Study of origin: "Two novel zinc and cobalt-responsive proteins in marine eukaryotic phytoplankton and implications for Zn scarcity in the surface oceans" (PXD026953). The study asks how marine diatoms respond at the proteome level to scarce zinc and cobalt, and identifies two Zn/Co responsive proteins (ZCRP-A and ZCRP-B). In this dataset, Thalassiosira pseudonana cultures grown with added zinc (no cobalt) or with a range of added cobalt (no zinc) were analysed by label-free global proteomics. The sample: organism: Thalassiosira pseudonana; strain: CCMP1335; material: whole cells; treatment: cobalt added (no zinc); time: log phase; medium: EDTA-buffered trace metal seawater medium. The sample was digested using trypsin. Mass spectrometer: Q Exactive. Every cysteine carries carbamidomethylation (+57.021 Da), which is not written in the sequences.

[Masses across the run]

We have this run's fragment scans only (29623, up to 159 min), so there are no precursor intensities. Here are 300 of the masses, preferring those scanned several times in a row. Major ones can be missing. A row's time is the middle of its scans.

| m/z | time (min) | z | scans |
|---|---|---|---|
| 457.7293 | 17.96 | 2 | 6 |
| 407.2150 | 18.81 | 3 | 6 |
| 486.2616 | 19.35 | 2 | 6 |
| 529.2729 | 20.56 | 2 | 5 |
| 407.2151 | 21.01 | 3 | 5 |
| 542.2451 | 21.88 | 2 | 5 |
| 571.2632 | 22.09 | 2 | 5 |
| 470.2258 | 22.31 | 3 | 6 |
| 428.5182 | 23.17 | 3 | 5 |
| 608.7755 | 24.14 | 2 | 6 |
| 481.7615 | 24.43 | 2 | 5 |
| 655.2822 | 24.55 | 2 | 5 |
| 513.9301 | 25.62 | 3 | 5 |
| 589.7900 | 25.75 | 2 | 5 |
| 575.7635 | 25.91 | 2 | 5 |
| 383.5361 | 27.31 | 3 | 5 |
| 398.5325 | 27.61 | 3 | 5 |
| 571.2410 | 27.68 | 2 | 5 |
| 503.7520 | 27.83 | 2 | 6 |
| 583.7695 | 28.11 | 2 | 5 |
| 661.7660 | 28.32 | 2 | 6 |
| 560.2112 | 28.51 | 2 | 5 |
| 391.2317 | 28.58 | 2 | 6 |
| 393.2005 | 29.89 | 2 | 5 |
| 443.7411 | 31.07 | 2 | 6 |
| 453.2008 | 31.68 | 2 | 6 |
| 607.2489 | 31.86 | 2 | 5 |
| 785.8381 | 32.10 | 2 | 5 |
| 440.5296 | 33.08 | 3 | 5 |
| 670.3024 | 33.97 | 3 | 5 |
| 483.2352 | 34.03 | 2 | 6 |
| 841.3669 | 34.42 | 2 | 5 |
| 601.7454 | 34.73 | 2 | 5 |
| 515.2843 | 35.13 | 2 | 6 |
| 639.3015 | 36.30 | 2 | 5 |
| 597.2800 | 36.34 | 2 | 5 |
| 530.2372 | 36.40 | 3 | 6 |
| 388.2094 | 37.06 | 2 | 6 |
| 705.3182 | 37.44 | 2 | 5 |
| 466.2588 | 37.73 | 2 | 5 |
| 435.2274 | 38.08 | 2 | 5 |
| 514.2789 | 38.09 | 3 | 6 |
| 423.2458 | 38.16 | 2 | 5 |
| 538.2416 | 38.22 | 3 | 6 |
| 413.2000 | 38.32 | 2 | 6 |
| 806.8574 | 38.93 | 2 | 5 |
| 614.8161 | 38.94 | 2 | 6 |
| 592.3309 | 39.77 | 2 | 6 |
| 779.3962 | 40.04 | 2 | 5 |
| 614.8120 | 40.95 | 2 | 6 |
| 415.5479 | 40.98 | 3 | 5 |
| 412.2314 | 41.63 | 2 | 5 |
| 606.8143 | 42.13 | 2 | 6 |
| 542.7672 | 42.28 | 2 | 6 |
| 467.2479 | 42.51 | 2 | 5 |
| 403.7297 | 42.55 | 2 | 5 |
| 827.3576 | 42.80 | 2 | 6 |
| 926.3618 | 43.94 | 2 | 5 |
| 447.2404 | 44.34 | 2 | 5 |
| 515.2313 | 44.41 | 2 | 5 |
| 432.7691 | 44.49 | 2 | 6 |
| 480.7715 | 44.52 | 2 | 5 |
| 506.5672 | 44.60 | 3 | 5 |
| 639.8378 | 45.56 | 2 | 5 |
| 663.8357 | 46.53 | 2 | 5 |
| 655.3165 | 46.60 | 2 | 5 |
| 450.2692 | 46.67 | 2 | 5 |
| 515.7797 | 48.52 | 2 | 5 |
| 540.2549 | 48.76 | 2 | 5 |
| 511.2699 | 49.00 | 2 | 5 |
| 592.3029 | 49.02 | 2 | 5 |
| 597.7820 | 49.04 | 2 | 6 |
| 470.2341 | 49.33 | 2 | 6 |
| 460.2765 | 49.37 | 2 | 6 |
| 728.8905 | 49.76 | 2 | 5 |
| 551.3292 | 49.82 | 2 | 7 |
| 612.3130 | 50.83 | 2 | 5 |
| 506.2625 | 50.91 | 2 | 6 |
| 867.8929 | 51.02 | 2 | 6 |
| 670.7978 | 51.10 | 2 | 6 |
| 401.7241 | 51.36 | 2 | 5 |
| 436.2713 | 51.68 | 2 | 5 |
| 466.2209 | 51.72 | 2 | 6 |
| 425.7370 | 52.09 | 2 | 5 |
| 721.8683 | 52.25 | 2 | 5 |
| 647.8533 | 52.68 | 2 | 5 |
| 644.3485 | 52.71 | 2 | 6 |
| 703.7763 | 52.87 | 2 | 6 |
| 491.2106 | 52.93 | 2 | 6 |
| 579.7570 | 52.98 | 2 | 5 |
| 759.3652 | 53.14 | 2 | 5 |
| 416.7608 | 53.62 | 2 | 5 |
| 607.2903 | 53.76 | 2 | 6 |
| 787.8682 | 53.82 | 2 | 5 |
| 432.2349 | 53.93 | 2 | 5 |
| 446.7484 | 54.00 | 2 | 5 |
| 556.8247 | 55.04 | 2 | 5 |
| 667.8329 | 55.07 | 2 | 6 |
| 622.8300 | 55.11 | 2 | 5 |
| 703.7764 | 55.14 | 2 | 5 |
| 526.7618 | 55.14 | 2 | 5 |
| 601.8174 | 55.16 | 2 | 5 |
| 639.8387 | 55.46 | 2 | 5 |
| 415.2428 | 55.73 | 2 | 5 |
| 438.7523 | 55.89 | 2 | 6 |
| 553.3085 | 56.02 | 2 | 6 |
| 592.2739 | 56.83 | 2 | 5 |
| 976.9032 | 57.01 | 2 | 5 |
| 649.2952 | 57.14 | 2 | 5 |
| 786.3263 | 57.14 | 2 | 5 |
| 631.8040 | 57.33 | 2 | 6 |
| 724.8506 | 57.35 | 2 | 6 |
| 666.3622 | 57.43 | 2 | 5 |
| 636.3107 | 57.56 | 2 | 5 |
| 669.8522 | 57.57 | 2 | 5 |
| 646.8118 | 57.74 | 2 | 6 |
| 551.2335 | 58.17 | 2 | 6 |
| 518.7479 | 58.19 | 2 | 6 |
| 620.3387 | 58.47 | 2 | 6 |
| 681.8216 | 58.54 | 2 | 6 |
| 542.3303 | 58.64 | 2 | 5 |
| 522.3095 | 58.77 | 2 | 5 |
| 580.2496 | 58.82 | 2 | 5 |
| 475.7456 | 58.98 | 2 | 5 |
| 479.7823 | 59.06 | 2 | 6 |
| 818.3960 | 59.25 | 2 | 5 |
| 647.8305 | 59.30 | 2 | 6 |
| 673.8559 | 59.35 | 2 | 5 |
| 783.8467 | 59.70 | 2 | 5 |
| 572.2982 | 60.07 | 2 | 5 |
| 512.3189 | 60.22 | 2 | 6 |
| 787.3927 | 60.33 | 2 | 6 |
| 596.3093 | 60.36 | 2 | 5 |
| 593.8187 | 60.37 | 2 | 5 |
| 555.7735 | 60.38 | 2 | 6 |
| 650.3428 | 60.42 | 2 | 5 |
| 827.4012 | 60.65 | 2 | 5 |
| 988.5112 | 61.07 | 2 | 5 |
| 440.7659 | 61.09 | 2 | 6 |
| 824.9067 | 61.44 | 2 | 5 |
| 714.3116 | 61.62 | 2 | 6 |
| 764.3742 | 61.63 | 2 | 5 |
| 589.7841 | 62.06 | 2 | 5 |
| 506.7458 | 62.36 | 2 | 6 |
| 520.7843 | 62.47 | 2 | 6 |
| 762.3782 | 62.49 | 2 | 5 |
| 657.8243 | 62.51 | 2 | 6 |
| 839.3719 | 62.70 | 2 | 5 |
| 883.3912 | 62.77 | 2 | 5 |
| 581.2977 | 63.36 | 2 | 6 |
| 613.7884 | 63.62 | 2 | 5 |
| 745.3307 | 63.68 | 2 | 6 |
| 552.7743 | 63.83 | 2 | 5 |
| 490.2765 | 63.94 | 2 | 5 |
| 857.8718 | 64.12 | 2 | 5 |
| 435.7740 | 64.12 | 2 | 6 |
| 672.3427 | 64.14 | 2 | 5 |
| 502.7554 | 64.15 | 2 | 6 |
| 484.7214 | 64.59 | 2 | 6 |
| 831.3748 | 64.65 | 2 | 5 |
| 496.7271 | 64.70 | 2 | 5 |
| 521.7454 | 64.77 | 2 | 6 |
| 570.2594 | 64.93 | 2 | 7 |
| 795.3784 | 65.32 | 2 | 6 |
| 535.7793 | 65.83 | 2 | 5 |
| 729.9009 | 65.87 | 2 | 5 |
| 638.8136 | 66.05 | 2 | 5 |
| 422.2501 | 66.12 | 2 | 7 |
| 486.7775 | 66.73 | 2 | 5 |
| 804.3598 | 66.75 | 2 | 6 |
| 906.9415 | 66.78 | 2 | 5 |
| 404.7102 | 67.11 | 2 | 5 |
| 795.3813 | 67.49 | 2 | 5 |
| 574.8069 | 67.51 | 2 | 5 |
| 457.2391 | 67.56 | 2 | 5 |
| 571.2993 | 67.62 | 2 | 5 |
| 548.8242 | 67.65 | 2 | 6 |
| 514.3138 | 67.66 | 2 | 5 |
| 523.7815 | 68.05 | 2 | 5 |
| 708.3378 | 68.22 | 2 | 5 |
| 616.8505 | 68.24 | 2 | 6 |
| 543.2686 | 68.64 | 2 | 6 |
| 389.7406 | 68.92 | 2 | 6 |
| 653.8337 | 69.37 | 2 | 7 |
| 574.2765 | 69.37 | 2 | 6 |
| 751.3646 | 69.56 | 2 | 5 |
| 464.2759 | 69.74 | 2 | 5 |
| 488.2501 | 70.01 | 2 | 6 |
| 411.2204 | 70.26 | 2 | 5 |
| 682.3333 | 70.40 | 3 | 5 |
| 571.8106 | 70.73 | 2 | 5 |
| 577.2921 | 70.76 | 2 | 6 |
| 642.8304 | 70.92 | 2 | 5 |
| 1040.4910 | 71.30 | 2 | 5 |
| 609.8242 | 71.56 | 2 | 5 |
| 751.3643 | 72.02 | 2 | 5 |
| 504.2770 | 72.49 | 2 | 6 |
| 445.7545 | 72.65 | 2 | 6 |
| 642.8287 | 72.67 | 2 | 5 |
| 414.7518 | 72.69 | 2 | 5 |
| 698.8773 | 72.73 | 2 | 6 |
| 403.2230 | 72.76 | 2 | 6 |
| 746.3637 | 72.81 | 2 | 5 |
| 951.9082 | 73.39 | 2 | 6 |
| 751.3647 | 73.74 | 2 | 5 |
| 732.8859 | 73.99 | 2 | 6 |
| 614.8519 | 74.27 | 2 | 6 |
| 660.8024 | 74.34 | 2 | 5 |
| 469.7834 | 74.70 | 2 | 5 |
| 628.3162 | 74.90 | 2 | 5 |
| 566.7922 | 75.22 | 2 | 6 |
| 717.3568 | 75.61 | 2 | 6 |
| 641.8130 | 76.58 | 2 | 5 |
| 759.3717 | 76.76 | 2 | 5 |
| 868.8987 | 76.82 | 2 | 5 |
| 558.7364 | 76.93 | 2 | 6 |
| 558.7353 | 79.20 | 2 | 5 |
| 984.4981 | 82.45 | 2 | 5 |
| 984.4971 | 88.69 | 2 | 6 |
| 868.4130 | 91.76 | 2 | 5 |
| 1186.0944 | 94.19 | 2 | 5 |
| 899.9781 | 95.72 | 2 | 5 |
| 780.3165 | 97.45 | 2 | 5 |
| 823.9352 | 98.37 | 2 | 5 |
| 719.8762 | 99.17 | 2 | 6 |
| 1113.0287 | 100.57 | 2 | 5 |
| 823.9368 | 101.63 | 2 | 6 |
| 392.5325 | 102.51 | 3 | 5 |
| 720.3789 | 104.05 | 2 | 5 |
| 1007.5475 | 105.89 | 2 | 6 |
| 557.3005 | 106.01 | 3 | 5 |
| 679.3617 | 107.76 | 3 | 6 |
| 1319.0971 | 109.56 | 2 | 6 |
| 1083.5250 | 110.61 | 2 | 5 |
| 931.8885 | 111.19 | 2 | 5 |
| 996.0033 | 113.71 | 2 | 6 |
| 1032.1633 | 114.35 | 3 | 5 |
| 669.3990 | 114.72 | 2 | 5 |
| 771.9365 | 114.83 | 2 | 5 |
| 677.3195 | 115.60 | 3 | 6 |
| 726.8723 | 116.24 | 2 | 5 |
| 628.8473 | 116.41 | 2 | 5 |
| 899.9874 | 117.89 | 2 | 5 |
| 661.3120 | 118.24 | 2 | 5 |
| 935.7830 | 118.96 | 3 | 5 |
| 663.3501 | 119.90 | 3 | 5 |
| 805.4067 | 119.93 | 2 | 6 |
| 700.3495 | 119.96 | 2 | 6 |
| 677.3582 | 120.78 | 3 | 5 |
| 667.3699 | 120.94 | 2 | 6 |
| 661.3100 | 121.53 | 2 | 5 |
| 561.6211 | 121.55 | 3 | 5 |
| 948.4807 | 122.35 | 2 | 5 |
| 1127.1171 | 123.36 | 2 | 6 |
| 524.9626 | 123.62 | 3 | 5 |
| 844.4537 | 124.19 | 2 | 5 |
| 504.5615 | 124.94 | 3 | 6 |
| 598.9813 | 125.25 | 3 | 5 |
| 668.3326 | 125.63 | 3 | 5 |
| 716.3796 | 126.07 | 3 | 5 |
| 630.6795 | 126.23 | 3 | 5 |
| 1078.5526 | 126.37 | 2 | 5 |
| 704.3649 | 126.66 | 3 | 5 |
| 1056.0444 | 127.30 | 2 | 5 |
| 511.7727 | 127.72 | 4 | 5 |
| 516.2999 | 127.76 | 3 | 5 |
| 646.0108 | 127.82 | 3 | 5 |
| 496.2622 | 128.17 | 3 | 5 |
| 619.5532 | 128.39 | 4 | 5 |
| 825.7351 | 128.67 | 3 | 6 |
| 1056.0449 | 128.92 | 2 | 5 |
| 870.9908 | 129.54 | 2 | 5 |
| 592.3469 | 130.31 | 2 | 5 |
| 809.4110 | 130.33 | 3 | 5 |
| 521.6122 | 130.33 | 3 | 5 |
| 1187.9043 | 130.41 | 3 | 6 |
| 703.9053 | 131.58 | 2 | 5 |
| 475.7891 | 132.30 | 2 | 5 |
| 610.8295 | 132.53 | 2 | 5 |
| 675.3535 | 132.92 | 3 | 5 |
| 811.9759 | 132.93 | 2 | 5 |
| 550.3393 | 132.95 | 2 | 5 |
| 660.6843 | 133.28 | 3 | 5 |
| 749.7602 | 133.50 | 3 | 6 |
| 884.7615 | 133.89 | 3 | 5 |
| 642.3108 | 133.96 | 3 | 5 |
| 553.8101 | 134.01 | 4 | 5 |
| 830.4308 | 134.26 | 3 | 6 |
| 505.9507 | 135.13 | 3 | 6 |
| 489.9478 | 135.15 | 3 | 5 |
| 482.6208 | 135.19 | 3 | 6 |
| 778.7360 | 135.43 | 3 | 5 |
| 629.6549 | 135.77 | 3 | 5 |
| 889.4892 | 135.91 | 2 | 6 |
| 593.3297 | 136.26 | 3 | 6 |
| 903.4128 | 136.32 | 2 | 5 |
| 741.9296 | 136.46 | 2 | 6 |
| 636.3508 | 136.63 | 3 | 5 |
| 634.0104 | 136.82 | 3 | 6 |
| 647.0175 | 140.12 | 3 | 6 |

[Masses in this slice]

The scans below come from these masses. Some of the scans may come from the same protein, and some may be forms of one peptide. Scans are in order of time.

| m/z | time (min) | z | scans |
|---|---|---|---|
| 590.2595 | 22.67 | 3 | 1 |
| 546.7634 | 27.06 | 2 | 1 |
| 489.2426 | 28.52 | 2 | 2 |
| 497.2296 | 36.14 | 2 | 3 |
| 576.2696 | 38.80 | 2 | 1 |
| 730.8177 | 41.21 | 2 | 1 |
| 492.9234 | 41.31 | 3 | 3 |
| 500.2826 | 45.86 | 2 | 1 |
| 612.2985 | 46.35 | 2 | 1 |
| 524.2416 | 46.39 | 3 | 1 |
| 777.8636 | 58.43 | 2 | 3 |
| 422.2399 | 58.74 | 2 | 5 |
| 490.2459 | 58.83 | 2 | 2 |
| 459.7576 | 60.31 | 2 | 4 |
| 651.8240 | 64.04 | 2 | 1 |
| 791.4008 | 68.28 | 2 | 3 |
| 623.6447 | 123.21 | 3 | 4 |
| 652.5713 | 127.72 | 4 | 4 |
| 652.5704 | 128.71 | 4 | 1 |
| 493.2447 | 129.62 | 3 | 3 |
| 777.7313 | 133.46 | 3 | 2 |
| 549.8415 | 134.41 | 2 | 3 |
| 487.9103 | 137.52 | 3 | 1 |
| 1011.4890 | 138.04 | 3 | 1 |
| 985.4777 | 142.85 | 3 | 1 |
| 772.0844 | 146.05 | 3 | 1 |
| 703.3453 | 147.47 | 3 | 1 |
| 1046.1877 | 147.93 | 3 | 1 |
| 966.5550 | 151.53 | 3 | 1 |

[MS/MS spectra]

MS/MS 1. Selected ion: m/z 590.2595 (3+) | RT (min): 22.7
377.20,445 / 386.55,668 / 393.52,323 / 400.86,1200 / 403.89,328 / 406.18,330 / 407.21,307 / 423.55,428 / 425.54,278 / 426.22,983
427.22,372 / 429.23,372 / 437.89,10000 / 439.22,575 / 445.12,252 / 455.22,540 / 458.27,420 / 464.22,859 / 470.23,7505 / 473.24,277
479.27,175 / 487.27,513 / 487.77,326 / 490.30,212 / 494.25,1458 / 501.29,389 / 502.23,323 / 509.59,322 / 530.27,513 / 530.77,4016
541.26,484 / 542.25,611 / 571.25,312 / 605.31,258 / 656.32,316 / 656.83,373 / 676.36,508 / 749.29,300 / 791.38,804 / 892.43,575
Call: KGDNSSCQTDADLTEK
Assignment confidence: fairly confident
Source protein: RL3, ribosomal protein 3, 60S large ribosomal subunit (RL3, B5YMS4, Thalassiosira pseudonana)
Peak annotations:
- 377.20: y3
- 490.30: y4
- 502.23: b5
- 571.25: b6-H2O
- 605.31: y5
- 676.36: y6
- 749.29: b7
- 791.38: y7
- 892.43: y8

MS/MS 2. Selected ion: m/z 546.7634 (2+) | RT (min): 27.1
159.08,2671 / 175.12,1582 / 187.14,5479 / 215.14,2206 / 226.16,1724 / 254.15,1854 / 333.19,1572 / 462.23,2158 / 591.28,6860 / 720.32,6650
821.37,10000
Call: GTLTEEEASR
Assignment confidence: confident
Source protein: Protein kinase domain-containing protein (THAPSDRAFT_36835, B8CA28, Thalassiosira pseudonana)
Peak annotations:
- 159.08: b2
- 175.12: y1
- 187.14: int. TL-CO
- 215.14: int. TL
- 254.15: b3-H2O
- 333.19: y3
- 462.23: y4
- 591.28: y5
- 720.32: y6
- 821.37: y7

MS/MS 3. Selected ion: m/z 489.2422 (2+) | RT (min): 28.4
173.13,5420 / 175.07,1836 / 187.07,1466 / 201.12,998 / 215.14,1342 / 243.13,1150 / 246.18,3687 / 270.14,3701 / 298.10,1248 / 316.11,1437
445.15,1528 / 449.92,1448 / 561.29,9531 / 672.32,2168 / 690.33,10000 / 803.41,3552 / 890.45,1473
Call: SSIEGEEVK
Assignment confidence: confident
Source protein: Heat shock protein 70 (hsp70, B8C635, Thalassiosira pseudonana)
Peak annotations:
- 173.13: int. SI-CO
- 175.07: b2
- 187.07: int. EG
- 201.12: int. SI
- 215.14: int. IE-CO
- 243.13: int. IE
- 246.18: y2
- 270.14: b3-H2O
- 298.10: int. EGE-H2O
- 316.11: int. EGE
- 445.15: int. EGEE
- 561.29: y5
- 672.32: y6-H2O
- 690.33: y6
- 803.41: y7
- 890.45: y8

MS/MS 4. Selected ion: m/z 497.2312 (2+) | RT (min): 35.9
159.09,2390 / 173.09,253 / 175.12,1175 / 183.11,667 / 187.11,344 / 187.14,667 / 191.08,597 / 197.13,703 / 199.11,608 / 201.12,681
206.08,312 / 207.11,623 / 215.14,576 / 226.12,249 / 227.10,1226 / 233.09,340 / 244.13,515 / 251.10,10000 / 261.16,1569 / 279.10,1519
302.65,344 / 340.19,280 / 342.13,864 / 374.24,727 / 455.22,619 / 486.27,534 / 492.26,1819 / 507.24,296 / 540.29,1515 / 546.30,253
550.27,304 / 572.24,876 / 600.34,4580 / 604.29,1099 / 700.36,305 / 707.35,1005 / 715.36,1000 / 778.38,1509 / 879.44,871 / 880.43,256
Call: DYDPELNK
Assignment confidence: confident
Source protein: Photosystem I P700 chlorophyll a apoprotein A2 (psaB, A0T0M9, Thalassiosira pseudonana)
Peak annotations:
- 199.11: int. PE-CO
- 227.10: int. PE
- 244.13: y2-NH3
- 251.10: a2
- 261.16: y2
- 279.10: b2
- 340.19: int. PEL
- 342.13: int. DPE
- 374.24: y3
- 455.22: int. DPEL
- 600.34: y5
- 715.36: y6
Probable second peptide in the scan: LTATNPYGR/2 at m/z 496.76, with y1 175.12, b2 215.14, y4 492.26, y6 707.35, y7 778.38, y8 879.44

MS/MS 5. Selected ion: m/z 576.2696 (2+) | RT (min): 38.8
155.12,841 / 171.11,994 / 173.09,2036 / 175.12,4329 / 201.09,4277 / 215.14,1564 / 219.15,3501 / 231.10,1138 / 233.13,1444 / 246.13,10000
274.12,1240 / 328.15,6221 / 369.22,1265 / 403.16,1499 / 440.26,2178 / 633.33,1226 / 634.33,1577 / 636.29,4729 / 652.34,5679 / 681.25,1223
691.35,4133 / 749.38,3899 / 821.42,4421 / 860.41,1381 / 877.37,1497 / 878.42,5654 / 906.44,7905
Call: CIEITSGESR
Assignment confidence: fairly confident
Source protein: Protein kinase domain-containing protein (THAPSDRAFT_36835, B8CA28, Thalassiosira pseudonana)
Peak annotations:
- 175.12: y1
- 246.13: a2
- 274.12: b2
- 403.16: b3
- 636.29: y6
- 749.38: y7
- 860.41: y8-H2O
- 878.42: y8

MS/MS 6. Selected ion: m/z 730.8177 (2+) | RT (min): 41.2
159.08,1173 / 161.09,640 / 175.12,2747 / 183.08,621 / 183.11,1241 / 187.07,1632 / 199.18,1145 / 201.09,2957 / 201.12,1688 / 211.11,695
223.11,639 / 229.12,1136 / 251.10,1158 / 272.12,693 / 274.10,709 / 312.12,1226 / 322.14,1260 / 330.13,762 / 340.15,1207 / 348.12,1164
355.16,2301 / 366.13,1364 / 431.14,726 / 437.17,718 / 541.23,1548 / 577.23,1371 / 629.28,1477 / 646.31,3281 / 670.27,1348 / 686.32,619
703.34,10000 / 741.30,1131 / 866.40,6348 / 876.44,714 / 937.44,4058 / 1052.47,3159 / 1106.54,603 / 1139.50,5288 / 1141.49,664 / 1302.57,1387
Call: SAYSDAYGPTTGDR
Assignment confidence: confident
Source protein: Urease (URE, B8LCG0, Thalassiosira pseudonana)
Peak annotations:
- 159.08: b2
- 175.12: y1
- 187.07: int. DA
- 223.11: int. YS-CO
- 251.10: int. YS
- 274.10: int. SDA
- 322.14: b3
- 348.12: int. YSD-H2O
- 366.13: int. YSD
- 437.17: int. AYSD
- 577.23: b6-H2O
- 629.28: y6-NH3
- 646.31: y6
- 686.32: y7-NH3
- 703.34: y7
- 866.40: y8
- 937.44: y9
- 1052.47: y10
- 1139.50: y11
- 1302.57: y12

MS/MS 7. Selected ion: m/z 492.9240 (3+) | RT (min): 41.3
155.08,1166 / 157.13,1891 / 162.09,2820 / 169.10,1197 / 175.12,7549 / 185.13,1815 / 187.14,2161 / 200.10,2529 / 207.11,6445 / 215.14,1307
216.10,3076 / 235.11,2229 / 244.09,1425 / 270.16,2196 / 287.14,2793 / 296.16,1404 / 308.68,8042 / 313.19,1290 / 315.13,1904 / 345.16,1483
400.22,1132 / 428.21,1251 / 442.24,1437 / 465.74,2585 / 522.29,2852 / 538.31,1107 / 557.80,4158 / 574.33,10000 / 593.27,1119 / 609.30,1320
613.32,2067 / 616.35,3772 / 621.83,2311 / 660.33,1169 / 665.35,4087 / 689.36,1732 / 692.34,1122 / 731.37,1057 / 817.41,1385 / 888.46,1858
Call: FSQALAQDP[+15.9949]ATRR
Assignment confidence: leaning
Source protein: Photosystem I P700 chlorophyll a apoprotein A2 (psaB, A0T0M9, Thalassiosira pseudonana), if the peptide is right
Peak annotations:
- 157.13: int. AL-CO
- 175.12: y1
- 185.13: int. AL
- 200.10: int. QA
- 207.11: a2
- 216.10: int. SQ
- 235.11: b2
- 244.09: int. QD
- 287.14: int. SQA
- 308.68: y5++
- 313.19: int. QAL
- 315.13: int. AQD
- 345.16: b3-H2O
- 400.22: int. SQAL
- 428.21: int. LAQD
- 442.24: int. P[+15.9949]ATR
- 465.74: y8++
- 522.29: y9++
- 557.80: y10++
- 613.32: y11-NH3++
- 616.35: y5
- 621.83: y11++
- 665.35: y12++

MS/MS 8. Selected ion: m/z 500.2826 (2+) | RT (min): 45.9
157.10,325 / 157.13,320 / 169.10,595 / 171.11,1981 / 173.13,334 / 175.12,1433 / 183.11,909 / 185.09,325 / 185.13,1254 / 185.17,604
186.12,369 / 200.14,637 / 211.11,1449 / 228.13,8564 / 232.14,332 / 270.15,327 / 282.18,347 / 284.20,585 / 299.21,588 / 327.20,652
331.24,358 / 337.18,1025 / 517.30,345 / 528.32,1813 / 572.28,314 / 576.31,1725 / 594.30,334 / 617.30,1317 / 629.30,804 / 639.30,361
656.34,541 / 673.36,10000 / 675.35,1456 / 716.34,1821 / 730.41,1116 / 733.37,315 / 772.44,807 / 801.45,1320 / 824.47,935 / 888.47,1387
Call: LNVPSGASVR
Assignment confidence: fairly confident
Source protein: Urease (URE, B8LCG0, Thalassiosira pseudonana)
Peak annotations:
- 157.10: int. PS-CO
- 175.12: y1
- 185.09: int. PS
- 200.14: a2
- 211.11: b2-NH3
- 228.13: b2
- 299.21: a3
- 327.20: b3
- 337.18: y7++
- 576.31: y6
- 656.34: y7-NH3
- 673.36: y7
- 772.44: y8

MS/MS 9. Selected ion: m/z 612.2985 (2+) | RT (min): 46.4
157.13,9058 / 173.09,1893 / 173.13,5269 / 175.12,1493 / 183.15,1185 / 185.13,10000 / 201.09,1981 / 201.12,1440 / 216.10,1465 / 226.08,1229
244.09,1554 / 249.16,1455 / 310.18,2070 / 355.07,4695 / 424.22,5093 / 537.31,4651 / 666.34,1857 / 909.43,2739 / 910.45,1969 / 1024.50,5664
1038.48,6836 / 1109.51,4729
Call: IAEENELNYK selected as M+1
Assignment confidence: confident
Source protein: Uncharacterized protein (THAPS_6672, B5YP66, Thalassiosira pseudonana)
Peak annotations:
- 157.13: a2
- 173.09: int. AE-CO
- 185.13: b2
- 201.09: int. AE
- 216.10: int. EN-CO
- 226.08: int. EN-H2O
- 244.09: int. EN
- 310.18: y2
- 424.22: y3
- 537.31: y4
- 666.34: y5
- 909.43: y7
- 1038.48: y8
- 1109.51: y9

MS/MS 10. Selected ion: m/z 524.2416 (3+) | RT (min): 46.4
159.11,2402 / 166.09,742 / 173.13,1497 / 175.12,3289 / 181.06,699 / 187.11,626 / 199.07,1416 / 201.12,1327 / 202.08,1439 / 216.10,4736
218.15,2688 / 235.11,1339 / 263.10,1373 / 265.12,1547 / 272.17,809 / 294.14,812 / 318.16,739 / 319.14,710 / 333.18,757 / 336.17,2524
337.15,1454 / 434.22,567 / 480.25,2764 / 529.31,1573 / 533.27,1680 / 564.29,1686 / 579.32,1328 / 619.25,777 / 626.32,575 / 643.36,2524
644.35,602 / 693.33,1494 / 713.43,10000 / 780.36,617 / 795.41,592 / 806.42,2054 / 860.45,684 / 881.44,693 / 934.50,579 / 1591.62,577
Call: SQAAM[+15.9949]NASNTVFDAK
Assignment confidence: confident
Source protein: Heat shock protein 70 (hsp70, B8C635, Thalassiosira pseudonana)
Peak annotations:
- 199.07: b2-NH3
- 201.12: y2-NH3
- 216.10: b2
- 218.15: y2
- 333.18: y3
- 480.25: y4
- 579.32: y5
- 619.25: b6
- 881.44: y8

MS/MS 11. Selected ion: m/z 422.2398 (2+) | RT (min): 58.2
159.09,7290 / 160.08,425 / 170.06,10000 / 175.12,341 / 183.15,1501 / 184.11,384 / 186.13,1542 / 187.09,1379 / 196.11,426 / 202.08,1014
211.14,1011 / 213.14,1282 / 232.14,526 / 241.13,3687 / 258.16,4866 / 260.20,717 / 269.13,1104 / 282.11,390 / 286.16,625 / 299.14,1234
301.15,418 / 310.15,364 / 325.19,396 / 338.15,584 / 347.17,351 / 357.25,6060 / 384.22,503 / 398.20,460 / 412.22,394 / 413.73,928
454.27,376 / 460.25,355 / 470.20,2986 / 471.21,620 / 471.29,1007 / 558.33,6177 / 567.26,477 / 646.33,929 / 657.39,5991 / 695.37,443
Call: WVSNPLK
Assignment confidence: confident
Source protein: Photosystem I P700 chlorophyll a apoprotein A2 (psaB, A0T0M9, Thalassiosira pseudonana)
Peak annotations:
- 159.09: W immonium
- 183.15: int. PL-CO
- 202.08: int. SN
- 211.14: int. PL
- 258.16: a2
- 260.20: y2
- 286.16: b2
- 299.14: int. SNP
- 301.15: int. VSN
- 325.19: int. NPL
- 357.25: y3
- 398.20: int. VSNP
- 412.22: int. SNPL
- 413.73: precursor-NH3++
- 454.27: y4-NH3
- 470.20: b4-NH3
- 471.29: y4
- 558.33: y5
- 567.26: b5-NH3
- 657.39: y6

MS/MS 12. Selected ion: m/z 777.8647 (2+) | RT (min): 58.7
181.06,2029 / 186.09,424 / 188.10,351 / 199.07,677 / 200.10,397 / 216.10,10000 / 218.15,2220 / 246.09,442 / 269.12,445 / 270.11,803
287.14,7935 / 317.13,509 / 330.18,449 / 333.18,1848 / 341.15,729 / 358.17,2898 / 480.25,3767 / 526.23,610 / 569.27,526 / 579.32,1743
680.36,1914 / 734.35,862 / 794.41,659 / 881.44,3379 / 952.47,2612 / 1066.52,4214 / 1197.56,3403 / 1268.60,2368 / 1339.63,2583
Relative to scan 10, this peptide measures about 15.99 Da lighter. Recurring here: scan 10's b2, y2, y3, y4, y5 and y8.
Call: SQAAMNASNTVFDAK
Assignment confidence: confident
Source protein: Heat shock protein 70 (hsp70, B8C635, Thalassiosira pseudonana)
Peak annotations:
- 186.09: int. NA
- 188.10: a2
- 199.07: b2-NH3
- 200.10: int. QA
- 216.10: b2
- 218.15: y2
- 246.09: int. MN
- 269.12: b3-H2O
- 270.11: b3-NH3
- 287.14: b3
- 317.13: int. AMN
- 330.18: a4
- 333.18: y3
- 341.15: b4-NH3
- 358.17: b4
- 480.25: y4
- 579.32: y5
- 680.36: y6
- 734.35: y14++
- 794.41: y7
- 881.44: y8
- 952.47: y9
- 1066.52: y10
- 1197.56: y11
- 1268.60: y12
- 1339.63: y13

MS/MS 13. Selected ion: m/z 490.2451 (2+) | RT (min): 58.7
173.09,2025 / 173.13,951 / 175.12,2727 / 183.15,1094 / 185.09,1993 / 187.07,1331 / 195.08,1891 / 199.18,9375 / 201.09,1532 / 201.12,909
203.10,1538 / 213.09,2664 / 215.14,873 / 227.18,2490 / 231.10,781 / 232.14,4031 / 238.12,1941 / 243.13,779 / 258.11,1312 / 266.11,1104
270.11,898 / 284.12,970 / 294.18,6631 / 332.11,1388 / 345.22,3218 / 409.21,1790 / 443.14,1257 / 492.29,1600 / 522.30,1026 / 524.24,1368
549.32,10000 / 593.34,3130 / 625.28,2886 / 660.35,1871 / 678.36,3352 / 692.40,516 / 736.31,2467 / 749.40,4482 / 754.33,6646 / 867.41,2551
Call: ETAEGFLGR
Assignment confidence: confident
Source protein: Chaperone, heat shock protein 70 (dnaK, B5YMV8, Thalassiosira pseudonana)
Peak annotations:
- 175.12: y1
- 203.10: a2
- 213.09: b2-H2O
- 231.10: b2
- 232.14: y2
- 258.11: int. AEG
- 284.12: b3-H2O
- 345.22: y3
- 492.29: y4
- 549.32: y5
- 660.35: y6-H2O
- 678.36: y6
- 749.40: y7

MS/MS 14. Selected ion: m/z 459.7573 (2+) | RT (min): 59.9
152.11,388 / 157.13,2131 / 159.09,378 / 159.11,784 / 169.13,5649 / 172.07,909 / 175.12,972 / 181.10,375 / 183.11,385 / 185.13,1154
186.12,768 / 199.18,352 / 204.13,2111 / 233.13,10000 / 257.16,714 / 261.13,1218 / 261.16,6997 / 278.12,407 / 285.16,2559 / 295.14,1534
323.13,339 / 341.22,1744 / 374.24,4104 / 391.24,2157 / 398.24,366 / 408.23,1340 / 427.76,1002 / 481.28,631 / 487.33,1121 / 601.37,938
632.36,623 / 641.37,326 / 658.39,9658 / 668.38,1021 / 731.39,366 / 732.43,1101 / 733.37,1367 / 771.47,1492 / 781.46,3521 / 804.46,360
Call: M[+15.9949]IGNLLGGK
Assignment confidence: confident
Source protein: fructose-bisphosphate aldolase (THAPSDRAFT_270288, B8C631, Thalassiosira pseudonana)
Peak annotations:
- 172.07: int. GN
- 186.12: y2-H2O
- 204.13: y2
- 233.13: a2
- 261.13: b2
- 261.16: y3
- 285.16: int. IGN
- 341.22: int. NLL
- 374.24: y4
- 398.24: int. IGNL
- 427.76: precursor-CH4SO++
- 487.33: y5
- 601.37: y6
- 641.37: y7-NH3
- 658.39: y7
- 771.47: y8

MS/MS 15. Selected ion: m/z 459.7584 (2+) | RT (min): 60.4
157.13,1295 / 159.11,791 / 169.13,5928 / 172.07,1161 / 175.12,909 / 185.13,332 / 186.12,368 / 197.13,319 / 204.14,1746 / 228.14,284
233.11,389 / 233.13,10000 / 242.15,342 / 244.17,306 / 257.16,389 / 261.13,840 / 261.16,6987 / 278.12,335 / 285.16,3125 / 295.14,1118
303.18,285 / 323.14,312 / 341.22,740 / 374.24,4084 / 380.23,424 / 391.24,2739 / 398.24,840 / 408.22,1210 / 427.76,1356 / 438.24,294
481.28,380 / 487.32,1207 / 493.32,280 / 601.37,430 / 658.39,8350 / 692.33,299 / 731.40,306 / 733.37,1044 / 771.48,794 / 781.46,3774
Same precursor as scan 14. Recurring here: scan 14's b2, y2, y3, y4, y5, y6, y7 and y8.
Call: M[+15.9949]IGNLLGGK
Assignment confidence: confident
Source protein: fructose-bisphosphate aldolase (THAPSDRAFT_270288, B8C631, Thalassiosira pseudonana)
Peak annotations:
- 172.07: int. GN
- 186.12: y2-H2O
- 197.13: b2-CH4SO
- 204.14: y2
- 228.14: int. NL
- 233.13: a2
- 244.17: y5++
- 261.13: b2
- 261.16: y3
- 285.16: int. IGN
- 341.22: int. NLL
- 374.24: y4
- 398.24: int. IGNL
- 427.76: precursor-CH4SO++
- 481.28: b5-CH4SO
- 487.32: y5
- 601.37: y6
- 658.39: y7
- 771.48: y8

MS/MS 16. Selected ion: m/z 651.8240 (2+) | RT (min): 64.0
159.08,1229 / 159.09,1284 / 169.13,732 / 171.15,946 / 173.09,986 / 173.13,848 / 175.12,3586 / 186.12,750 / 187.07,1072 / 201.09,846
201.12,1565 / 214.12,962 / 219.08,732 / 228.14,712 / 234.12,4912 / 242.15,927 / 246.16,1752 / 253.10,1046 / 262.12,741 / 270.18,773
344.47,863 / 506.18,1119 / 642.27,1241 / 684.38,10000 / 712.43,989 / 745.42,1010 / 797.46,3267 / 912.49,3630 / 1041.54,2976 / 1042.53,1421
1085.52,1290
Call: NFEDLPVNAQR
Assignment confidence: confident
Source protein: Adenylosuccinate synthetase (PURA, B8C8Q6, Thalassiosira pseudonana)
Peak annotations:
- 175.12: y1
- 186.12: int. VN-CO
- 214.12: int. VN
- 234.12: a2
- 262.12: b2
- 506.18: b4
- 684.38: y6
- 797.46: y7
- 912.49: y8
- 1041.54: y9

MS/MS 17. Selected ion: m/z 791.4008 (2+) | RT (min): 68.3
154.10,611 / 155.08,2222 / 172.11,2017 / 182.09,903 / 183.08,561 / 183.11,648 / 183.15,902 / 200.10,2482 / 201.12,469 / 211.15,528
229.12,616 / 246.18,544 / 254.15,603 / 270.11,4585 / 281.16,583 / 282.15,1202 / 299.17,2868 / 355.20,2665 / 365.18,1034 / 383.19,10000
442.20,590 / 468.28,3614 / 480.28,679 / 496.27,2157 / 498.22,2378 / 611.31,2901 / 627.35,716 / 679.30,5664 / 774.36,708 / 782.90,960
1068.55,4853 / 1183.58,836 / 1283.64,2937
Call: QAVTNPENTFYAVK
Assignment confidence: confident
Source protein: Chaperone, heat shock protein 70 (dnaK, B5YMV8, Thalassiosira pseudonana)
Peak annotations:
- 172.11: a2
- 182.09: b2-H2O
- 183.08: b2-NH3
- 183.11: int. VT-H2O
- 200.10: b2
- 201.12: int. VT
- 246.18: y2
- 281.16: b3-H2O
- 282.15: b3-NH3
- 299.17: b3
- 383.19: b4-NH3
- 480.28: y4
- 611.31: b6
- 627.35: y5
- 1068.55: y9
- 1283.64: y11

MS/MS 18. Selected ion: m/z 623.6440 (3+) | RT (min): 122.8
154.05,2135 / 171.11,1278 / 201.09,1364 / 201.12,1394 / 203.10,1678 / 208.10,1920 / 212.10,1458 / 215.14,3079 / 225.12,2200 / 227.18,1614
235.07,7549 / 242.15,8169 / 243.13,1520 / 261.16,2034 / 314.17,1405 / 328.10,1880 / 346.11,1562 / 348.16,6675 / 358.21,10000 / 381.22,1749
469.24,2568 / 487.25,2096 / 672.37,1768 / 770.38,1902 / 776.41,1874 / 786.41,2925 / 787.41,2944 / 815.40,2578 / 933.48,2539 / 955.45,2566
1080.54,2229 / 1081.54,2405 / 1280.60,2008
Call: IQSM[+15.9949]LAEFFNGKEPNK
Assignment confidence: confident
Source protein: Heat shock protein 70 (hsp70, B8C635, Thalassiosira pseudonana)
Peak annotations:
- 201.09: int. AE
- 212.10: int. PN
- 225.12: b2-NH3
- 235.07: int. SM[+15.9949]
- 242.15: b2
- 261.16: y2
- 314.17: int. LAE
- 348.16: int. SM[+15.9949]L
- 358.21: y3
- 469.24: y4-H2O
- 487.25: y4
- 672.37: y6
- 786.41: y7
- 787.41: y7 M+1
- 933.48: y8
- 1080.54: y9
- 1081.54: y9 M+1

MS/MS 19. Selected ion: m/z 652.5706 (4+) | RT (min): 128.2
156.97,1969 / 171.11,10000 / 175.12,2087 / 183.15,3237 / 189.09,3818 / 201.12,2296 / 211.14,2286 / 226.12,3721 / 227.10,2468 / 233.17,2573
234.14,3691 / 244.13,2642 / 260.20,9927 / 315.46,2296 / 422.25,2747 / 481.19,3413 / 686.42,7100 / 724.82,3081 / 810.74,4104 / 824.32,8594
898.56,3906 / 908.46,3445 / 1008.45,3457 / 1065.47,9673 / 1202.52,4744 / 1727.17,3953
Call: LGSTSDKPIFLVM[+15.9949]HGGSGSTDDEIK
Assignment confidence: fairly confident
Source protein: fructose-bisphosphate aldolase (THAPSDRAFT_270288, B8C631, Thalassiosira pseudonana)
Peak annotations:
- 171.11: b2
- 260.20: y2
- 724.82: y14++
- 1008.45: y10
- 1065.47: y11
- 1202.52: y12

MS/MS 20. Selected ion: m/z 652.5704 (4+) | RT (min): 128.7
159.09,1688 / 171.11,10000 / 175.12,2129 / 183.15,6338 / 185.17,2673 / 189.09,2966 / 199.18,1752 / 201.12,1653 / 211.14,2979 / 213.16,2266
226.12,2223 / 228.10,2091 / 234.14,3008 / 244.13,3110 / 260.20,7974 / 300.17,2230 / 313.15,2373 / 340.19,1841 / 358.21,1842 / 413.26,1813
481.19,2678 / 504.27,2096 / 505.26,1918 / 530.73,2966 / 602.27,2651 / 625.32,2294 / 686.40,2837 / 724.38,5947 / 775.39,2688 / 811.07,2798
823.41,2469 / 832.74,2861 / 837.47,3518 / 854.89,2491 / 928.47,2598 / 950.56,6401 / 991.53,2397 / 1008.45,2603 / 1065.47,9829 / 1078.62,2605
Same precursor as scan 19. Recurring here: scan 19's b2, y2, y10 and y11.
Call: LGSTSDKPIFLVM[+15.9949]HGGSGSTDDEIK
Assignment confidence: fairly confident
Source protein: fructose-bisphosphate aldolase (THAPSDRAFT_270288, B8C631, Thalassiosira pseudonana)
Peak annotations:
- 171.11: b2
- 260.20: y2
- 504.27: y4
- 602.27: y5-NH3
- 854.89: y16++
- 1008.45: y10
- 1065.47: y11

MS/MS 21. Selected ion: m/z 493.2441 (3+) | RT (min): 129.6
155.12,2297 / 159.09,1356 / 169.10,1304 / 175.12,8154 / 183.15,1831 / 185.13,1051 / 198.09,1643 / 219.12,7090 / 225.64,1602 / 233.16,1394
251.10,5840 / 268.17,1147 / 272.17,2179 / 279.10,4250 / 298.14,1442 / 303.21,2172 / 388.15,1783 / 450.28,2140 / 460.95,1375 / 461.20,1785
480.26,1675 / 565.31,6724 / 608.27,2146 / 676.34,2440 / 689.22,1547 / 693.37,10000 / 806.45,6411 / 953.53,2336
Call: M[+15.9949]VDYFLQDFKR
Assignment confidence: confident
Source protein: Heat shock protein 70 (hsp70, B8C635, Thalassiosira pseudonana)
Peak annotations:
- 175.12: y1
- 219.12: a2
- 225.64: y3++
- 251.10: int. DY-CO
- 279.10: int. DY
- 298.14: b3-CH4SO
- 303.21: y2
- 450.28: y3
- 461.20: b4-CH4SO
- 565.31: y4
- 608.27: b5-CH4SO
- 676.34: y5-NH3
- 693.37: y5
- 806.45: y6
- 953.53: y7

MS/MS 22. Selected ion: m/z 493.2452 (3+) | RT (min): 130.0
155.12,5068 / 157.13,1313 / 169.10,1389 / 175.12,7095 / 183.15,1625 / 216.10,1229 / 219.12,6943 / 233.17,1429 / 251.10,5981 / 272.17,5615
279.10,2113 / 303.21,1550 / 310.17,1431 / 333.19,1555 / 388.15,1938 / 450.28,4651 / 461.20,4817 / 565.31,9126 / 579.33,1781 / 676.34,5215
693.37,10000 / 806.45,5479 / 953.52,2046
The same precursor as scan 21 and at about the same time. The peaks in common include scan 21's y1, y2, y3, y4, y5, y6 and y7.
Call: M[+15.9949]VDYFLQDFKR
Assignment confidence: confident
Source protein: Heat shock protein 70 (hsp70, B8C635, Thalassiosira pseudonana)
Peak annotations:
- 175.12: y1
- 219.12: a2
- 251.10: int. DY-CO
- 279.10: int. DY
- 303.21: y2
- 450.28: y3
- 461.20: b4-CH4SO
- 565.31: y4
- 676.34: y5-NH3
- 693.37: y5
- 806.45: y6
- 953.52: y7

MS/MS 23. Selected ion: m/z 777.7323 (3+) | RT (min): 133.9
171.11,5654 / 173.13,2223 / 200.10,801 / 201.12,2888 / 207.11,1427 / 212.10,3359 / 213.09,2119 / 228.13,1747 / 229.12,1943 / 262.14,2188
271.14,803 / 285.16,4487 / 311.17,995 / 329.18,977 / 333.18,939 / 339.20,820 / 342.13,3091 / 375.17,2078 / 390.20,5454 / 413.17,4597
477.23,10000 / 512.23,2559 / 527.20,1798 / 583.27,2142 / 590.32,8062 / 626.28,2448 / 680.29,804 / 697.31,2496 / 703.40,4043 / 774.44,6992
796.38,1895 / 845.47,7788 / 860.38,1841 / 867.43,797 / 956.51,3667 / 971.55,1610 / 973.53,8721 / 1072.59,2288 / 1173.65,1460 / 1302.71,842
Call: GINPDEAVAYGATVQAAILSGADK
Assignment confidence: confident
Source protein: Heat shock protein 70 (hsp70, B8C635, Thalassiosira pseudonana)
Peak annotations:
- 171.11: b2
- 173.13: int. TV-CO
- 200.10: int. QA
- 201.12: int. TV
- 212.10: int. NP
- 213.09: int. PD
- 228.13: int. IN
- 262.14: y2
- 271.14: int. QAA
- 285.16: b3
- 311.17: int. TVQ-H2O
- 329.18: int. TVQ
- 333.18: y3
- 342.13: int. PDE
- 390.20: y4
- 413.17: int. PDEA
- 477.23: y5
- 512.23: int. PDEAV
- 583.27: int. PDEAVA
- 590.32: y6
- 626.28: b6
- 680.29: b7-NH3
- 697.31: b7
- 703.40: y7
- 774.44: y8
- 796.38: b8
- 845.47: y9
- 867.43: b9
- 956.51: y10-NH3
- 973.53: y10
- 1072.59: y11
- 1173.65: y12

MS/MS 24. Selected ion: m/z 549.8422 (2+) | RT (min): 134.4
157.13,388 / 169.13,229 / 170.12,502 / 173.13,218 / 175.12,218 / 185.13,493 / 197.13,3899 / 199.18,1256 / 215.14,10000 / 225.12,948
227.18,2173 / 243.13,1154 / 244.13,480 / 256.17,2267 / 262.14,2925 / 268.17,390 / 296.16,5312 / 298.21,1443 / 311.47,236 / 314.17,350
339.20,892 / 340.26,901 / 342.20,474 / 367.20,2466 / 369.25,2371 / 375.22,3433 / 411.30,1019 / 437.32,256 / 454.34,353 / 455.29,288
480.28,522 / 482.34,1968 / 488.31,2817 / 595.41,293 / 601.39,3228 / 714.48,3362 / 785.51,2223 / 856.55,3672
Call: EIAALLLIDK
Assignment confidence: confident
Source protein: Rubisco expression protein (cbbX, A0T0U6, Thalassiosira pseudonana)
Peak annotations:
- 157.13: int. IA-CO
- 185.13: int. IA
- 199.18: int. LL-CO
- 215.14: a2
- 225.12: b2-H2O
- 227.18: int. LL
- 243.13: b2
- 244.13: y2-H2O
- 256.17: int. IAA
- 262.14: y2
- 296.16: b3-H2O
- 298.21: int. ALL
- 314.17: b3
- 340.26: int. LLL
- 342.20: int. LID
- 367.20: b4-H2O
- 369.25: int. IAAL
- 375.22: y3
- 411.30: int. ALLL
- 455.29: int. LLID
- 480.28: b5-H2O
- 488.31: y4
- 601.39: y5
- 714.48: y6
- 785.51: y7
- 856.55: y8

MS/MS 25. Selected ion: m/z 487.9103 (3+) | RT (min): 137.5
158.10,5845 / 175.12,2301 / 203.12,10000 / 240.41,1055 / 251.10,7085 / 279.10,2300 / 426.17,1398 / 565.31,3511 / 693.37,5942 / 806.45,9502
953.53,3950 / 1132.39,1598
Relative to scan 21, the neutral mass is about 16.00 Da lighter. Shared peaks include that scan's y1, y4, y5, y6 and y7.
Call: MVDYFLQDFKR
Assignment confidence: confident
Source protein: Heat shock protein 70 (hsp70, B8C635, Thalassiosira pseudonana)
Peak annotations:
- 175.12: y1
- 203.12: a2
- 251.10: int. DY-CO
- 279.10: int. DY
- 426.17: int. DYF
- 565.31: y4
- 693.37: y5
- 806.45: y6
- 953.53: y7

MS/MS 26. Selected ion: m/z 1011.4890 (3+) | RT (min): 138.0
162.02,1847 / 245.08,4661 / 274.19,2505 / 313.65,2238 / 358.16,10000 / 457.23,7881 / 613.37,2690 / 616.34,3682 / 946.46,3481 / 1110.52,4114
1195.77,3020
Call: DELVVILAGYKEPM[+15.9949]DSFYESNPGLSSR
Assignment confidence: tentative
Source protein: Rubisco expression protein (cbbX, A0T0U6, Thalassiosira pseudonana), if the peptide is right
Peak annotations:
- 245.08: b2
- 358.16: b3
- 457.23: b4
- 616.34: y6
- 946.46: y9

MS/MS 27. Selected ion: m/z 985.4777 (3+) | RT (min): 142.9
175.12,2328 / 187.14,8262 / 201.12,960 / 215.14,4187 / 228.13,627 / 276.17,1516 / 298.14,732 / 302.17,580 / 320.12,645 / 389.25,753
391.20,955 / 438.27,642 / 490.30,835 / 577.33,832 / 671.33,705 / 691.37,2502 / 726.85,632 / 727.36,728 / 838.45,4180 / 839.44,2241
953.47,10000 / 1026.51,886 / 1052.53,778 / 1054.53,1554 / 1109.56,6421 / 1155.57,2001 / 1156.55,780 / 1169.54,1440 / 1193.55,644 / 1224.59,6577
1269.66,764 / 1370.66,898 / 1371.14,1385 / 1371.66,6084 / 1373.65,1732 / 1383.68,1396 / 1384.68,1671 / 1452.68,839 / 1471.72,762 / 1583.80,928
Call: TLSSSTQAHIEIDSLFDGVDFNSTITR
Assignment confidence: fairly confident
Source protein: Heat shock protein 70 (hsp70, B8C635, Thalassiosira pseudonana)
Peak annotations:
- 175.12: y1
- 187.14: a2
- 201.12: int. LS
- 215.14: b2
- 276.17: y2
- 302.17: b3
- 320.12: int. FDG
- 389.25: y3
- 490.30: y4
- 577.33: y5
- 691.37: y6
- 726.85: b14-H2O++
- 838.45: y7
- 953.47: y8
- 1026.51: b10
- 1052.53: y9
- 1109.56: y10
- 1155.57: b11
- 1224.59: y11
- 1370.66: y25++
- 1371.66: y12
- 1383.68: b13
- 1384.68: b13 M+1
- 1452.68: b14-H2O
- 1583.80: b15

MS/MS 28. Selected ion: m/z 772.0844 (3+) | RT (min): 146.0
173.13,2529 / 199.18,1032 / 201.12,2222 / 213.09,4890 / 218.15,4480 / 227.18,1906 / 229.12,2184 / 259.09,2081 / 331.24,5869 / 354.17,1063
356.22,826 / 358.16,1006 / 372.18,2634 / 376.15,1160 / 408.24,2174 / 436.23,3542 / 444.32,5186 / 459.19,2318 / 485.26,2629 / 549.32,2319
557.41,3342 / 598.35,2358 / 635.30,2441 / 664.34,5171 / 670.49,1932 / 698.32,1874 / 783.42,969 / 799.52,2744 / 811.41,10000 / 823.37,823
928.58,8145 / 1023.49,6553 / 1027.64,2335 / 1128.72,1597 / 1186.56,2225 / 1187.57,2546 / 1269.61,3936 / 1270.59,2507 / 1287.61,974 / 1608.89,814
Call: IANHIDFPDYTVEELLIIAK
Assignment confidence: confident
Source protein: Rubisco expression protein (cbbX, A0T0U6, Thalassiosira pseudonana)
Peak annotations:
- 199.18: int. LL-CO
- 201.12: y2-NH3
- 213.09: int. PD
- 218.15: y2
- 227.18: int. LL
- 229.12: int. ID
- 259.09: int. EE
- 331.24: y3
- 354.17: int. EEL-H2O
- 356.22: int. ELL
- 358.16: int. VEE
- 372.18: int. EEL
- 376.15: int. PDY
- 408.24: a4
- 436.23: b4
- 444.32: y4
- 485.26: int. EELL
- 549.32: b5
- 557.41: y5
- 635.30: b11-H2O++
- 664.34: b6
- 670.49: y6
- 783.42: a7
- 799.52: y7
- 811.41: b7
- 928.58: y8
- 1023.49: b9
- 1027.64: y9
- 1186.56: b10
- 1187.57: b10 M+1
- 1287.61: b11

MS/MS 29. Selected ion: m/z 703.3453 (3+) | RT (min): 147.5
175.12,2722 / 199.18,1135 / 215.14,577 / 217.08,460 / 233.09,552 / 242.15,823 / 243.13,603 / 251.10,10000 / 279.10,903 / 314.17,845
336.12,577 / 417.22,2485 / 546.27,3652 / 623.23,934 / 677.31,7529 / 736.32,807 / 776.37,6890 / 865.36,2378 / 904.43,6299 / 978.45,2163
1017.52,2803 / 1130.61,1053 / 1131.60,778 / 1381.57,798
Call: DYGSEAIEILLQVMENQR
Assignment confidence: confident
Source protein: Rubisco expression protein (cbbX, A0T0U6, Thalassiosira pseudonana)
Peak annotations:
- 175.12: y1
- 217.08: int. SE
- 242.15: int. LQ
- 251.10: a2
- 279.10: b2
- 314.17: int. EAI
- 336.12: b3
- 417.22: y3
- 546.27: y4
- 623.23: b6
- 677.31: y5
- 736.32: b7
- 776.37: y6
- 865.36: b8
- 904.43: y7
- 978.45: b9
- 1017.52: y8
- 1130.61: y9

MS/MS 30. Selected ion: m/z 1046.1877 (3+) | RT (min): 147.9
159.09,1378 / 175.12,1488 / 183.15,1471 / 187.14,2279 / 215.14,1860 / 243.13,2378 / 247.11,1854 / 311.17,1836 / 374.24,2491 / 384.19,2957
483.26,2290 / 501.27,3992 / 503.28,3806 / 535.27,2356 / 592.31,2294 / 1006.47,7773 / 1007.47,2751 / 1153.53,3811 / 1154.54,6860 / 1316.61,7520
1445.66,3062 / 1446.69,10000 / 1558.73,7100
Call: VSASGVGGSAVQSLYTILEYFDSSDVENIK selected as M+1
Assignment confidence: fairly confident
Source protein: Uncharacterized protein (THAPS_6672, B5YP66, Thalassiosira pseudonana)
Peak annotations:
- 187.14: int. TI-CO
- 215.14: int. TI
- 243.13: int. LE
- 374.24: y3
- 384.19: b5-H2O
- 483.26: b6-H2O
- 501.27: b6
- 503.28: y4
- 1006.47: y9
- 1153.53: y10
- 1154.54: y10 M+1
- 1316.61: y11
- 1445.66: y12
- 1558.73: y13

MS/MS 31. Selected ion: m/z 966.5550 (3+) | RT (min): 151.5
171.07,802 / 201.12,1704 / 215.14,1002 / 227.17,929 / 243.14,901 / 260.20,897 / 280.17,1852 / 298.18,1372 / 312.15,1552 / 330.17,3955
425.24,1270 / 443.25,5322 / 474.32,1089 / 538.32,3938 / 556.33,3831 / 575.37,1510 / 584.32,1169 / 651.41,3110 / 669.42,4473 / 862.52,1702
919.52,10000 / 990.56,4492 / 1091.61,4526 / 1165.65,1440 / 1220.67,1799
Call: LSELLLLDVTPLSLGLETAGGVMTTLIK
Assignment confidence: fairly confident
Source protein: Heat shock protein 70 (hsp70, B8C635, Thalassiosira pseudonana)
Peak annotations:
- 201.12: b2
- 215.14: int. TL
- 227.17: int. LL
- 243.14: int. EL
- 260.20: y2
- 280.17: int. VTP-H2O
- 298.18: int. VTP
- 312.15: b3-H2O
- 330.17: b3
- 425.24: b4-H2O
- 443.25: b4
- 474.32: y4
- 538.32: b5-H2O
- 556.33: b5
- 575.37: y5
- 651.41: b6-H2O
- 669.42: b6
- 862.52: y8
- 919.52: y9
- 990.56: y10
- 1091.61: y11
- 1220.67: y12

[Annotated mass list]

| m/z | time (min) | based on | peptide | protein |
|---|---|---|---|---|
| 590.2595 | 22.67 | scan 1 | KGDNSSCQTDADLTEK | RL3 |
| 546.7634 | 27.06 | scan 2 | GTLTEEEASR | Protein kinase domain-containing protein (B8CA28) |
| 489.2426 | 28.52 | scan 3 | SSIEGEEVK | hsp70 |
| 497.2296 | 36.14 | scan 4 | DYDPELNK | psaB |
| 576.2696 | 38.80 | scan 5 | CIEITSGESR | Protein kinase domain-containing protein (B8CA28) |
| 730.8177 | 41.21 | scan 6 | SAYSDAYGPTTGDR | URE |
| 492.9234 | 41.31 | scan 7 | FSQALAQDP[+15.9949]ATRR (uncertain) | psaB, if the peptide is right |
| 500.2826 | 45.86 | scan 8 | LNVPSGASVR | URE |
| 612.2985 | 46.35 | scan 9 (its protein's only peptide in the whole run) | IAEENELNYK selected as M+1 | Uncharacterized protein (B5YP66) (rests on one peptide) |
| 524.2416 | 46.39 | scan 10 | SQAAM[+15.9949]NASNTVFDAK | hsp70 |
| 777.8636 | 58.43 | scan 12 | SQAAMNASNTVFDAK | hsp70 |
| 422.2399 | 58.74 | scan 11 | WVSNPLK | psaB |
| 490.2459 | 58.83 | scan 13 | ETAEGFLGR | dnaK |
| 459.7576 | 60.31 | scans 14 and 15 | M[+15.9949]IGNLLGGK | fructose-bisphosphate aldolase (B8C631) |
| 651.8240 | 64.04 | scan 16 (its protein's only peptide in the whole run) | NFEDLPVNAQR | PURA (rests on one peptide) |
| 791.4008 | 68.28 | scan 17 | QAVTNPENTFYAVK | dnaK |
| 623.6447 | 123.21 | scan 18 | IQSM[+15.9949]LAEFFNGKEPNK | hsp70 |
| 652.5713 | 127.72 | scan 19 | LGSTSDKPIFLVM[+15.9949]HGGSGSTDDEIK | fructose-bisphosphate aldolase (B8C631) |
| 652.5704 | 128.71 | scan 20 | LGSTSDKPIFLVM[+15.9949]HGGSGSTDDEIK | fructose-bisphosphate aldolase (B8C631) |
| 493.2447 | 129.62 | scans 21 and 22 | M[+15.9949]VDYFLQDFKR | hsp70 |
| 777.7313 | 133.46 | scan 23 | GINPDEAVAYGATVQAAILSGADK | hsp70 |
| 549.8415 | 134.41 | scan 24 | EIAALLLIDK | cbbX |
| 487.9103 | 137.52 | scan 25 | MVDYFLQDFKR | hsp70 |
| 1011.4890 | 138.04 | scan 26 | DELVVILAGYKEPM[+15.9949]DSFYESNPGLSSR (uncertain) | cbbX, if the peptide is right |
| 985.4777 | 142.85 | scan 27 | TLSSSTQAHIEIDSLFDGVDFNSTITR | hsp70 |
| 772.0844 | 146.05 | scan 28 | IANHIDFPDYTVEELLIIAK | cbbX |
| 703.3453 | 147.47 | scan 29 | DYGSEAIEILLQVMENQR | cbbX |
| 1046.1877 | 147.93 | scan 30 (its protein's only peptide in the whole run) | VSASGVGGSAVQSLYTILEYFDSSDVENIK selected as M+1 | Uncharacterized protein (B5YP66) (rests on one peptide) |
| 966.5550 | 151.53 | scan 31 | LSELLLLDVTPLSLGLETAGGVMTTLIK | hsp70 |

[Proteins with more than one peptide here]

- Scans 2 and 5: 2 peptides of Protein kinase domain-containing protein (THAPSDRAFT_36835, B8CA28, Thalassiosira pseudonana). These scans cover residues 19-28 and 97-106 of its 271 residues.
- Scans 3, 10, 12, 18, 21, 22, 23, 25, 27 and 31: 7 peptides of Heat shock protein 70 (hsp70, B8C635, Thalassiosira pseudonana). These scans cover residues 59-73, 239-249, 275-301, 348-387, 391-418 and 554-562 of its 653 residues.
- Scans 4 and 11: 2 peptides of Photosystem I P700 chlorophyll a apoprotein A2 (psaB, A0T0M9, Thalassiosira pseudonana). These scans cover residues 77-83 and 396-403 of its 733 residues. Scan 7 may belong here too.
- Scans 6 and 8: 2 peptides of Urease (URE, B8LCG0, Thalassiosira pseudonana). These scans cover residues 152-161 and 229-242 of its 807 residues.
- Scans 9 and 30: 2 peptides of Uncharacterized protein (THAPS_6672, B5YP66, Thalassiosira pseudonana). These scans cover residues 164-193 and 236-245 of its 260 residues.
- Scans 13 and 17: 2 peptides of Chaperone, heat shock protein 70 (dnaK, B5YMV8, Thalassiosira pseudonana). These scans cover residues 94-107 and 163-171 of its 670 residues.
- Scans 14, 15, 19 and 20: 2 peptides of fructose-bisphosphate aldolase (THAPSDRAFT_270288, B8C631, Thalassiosira pseudonana). These scans cover residues 249-273 and 385-393 of its 393 residues.
- Scans 24, 28 and 29: 3 peptides of Rubisco expression protein (cbbX, A0T0U6, Thalassiosira pseudonana). These scans cover residues 38-47, 143-160 and 188-207 of its 287 residues. Scan 26 may belong here too.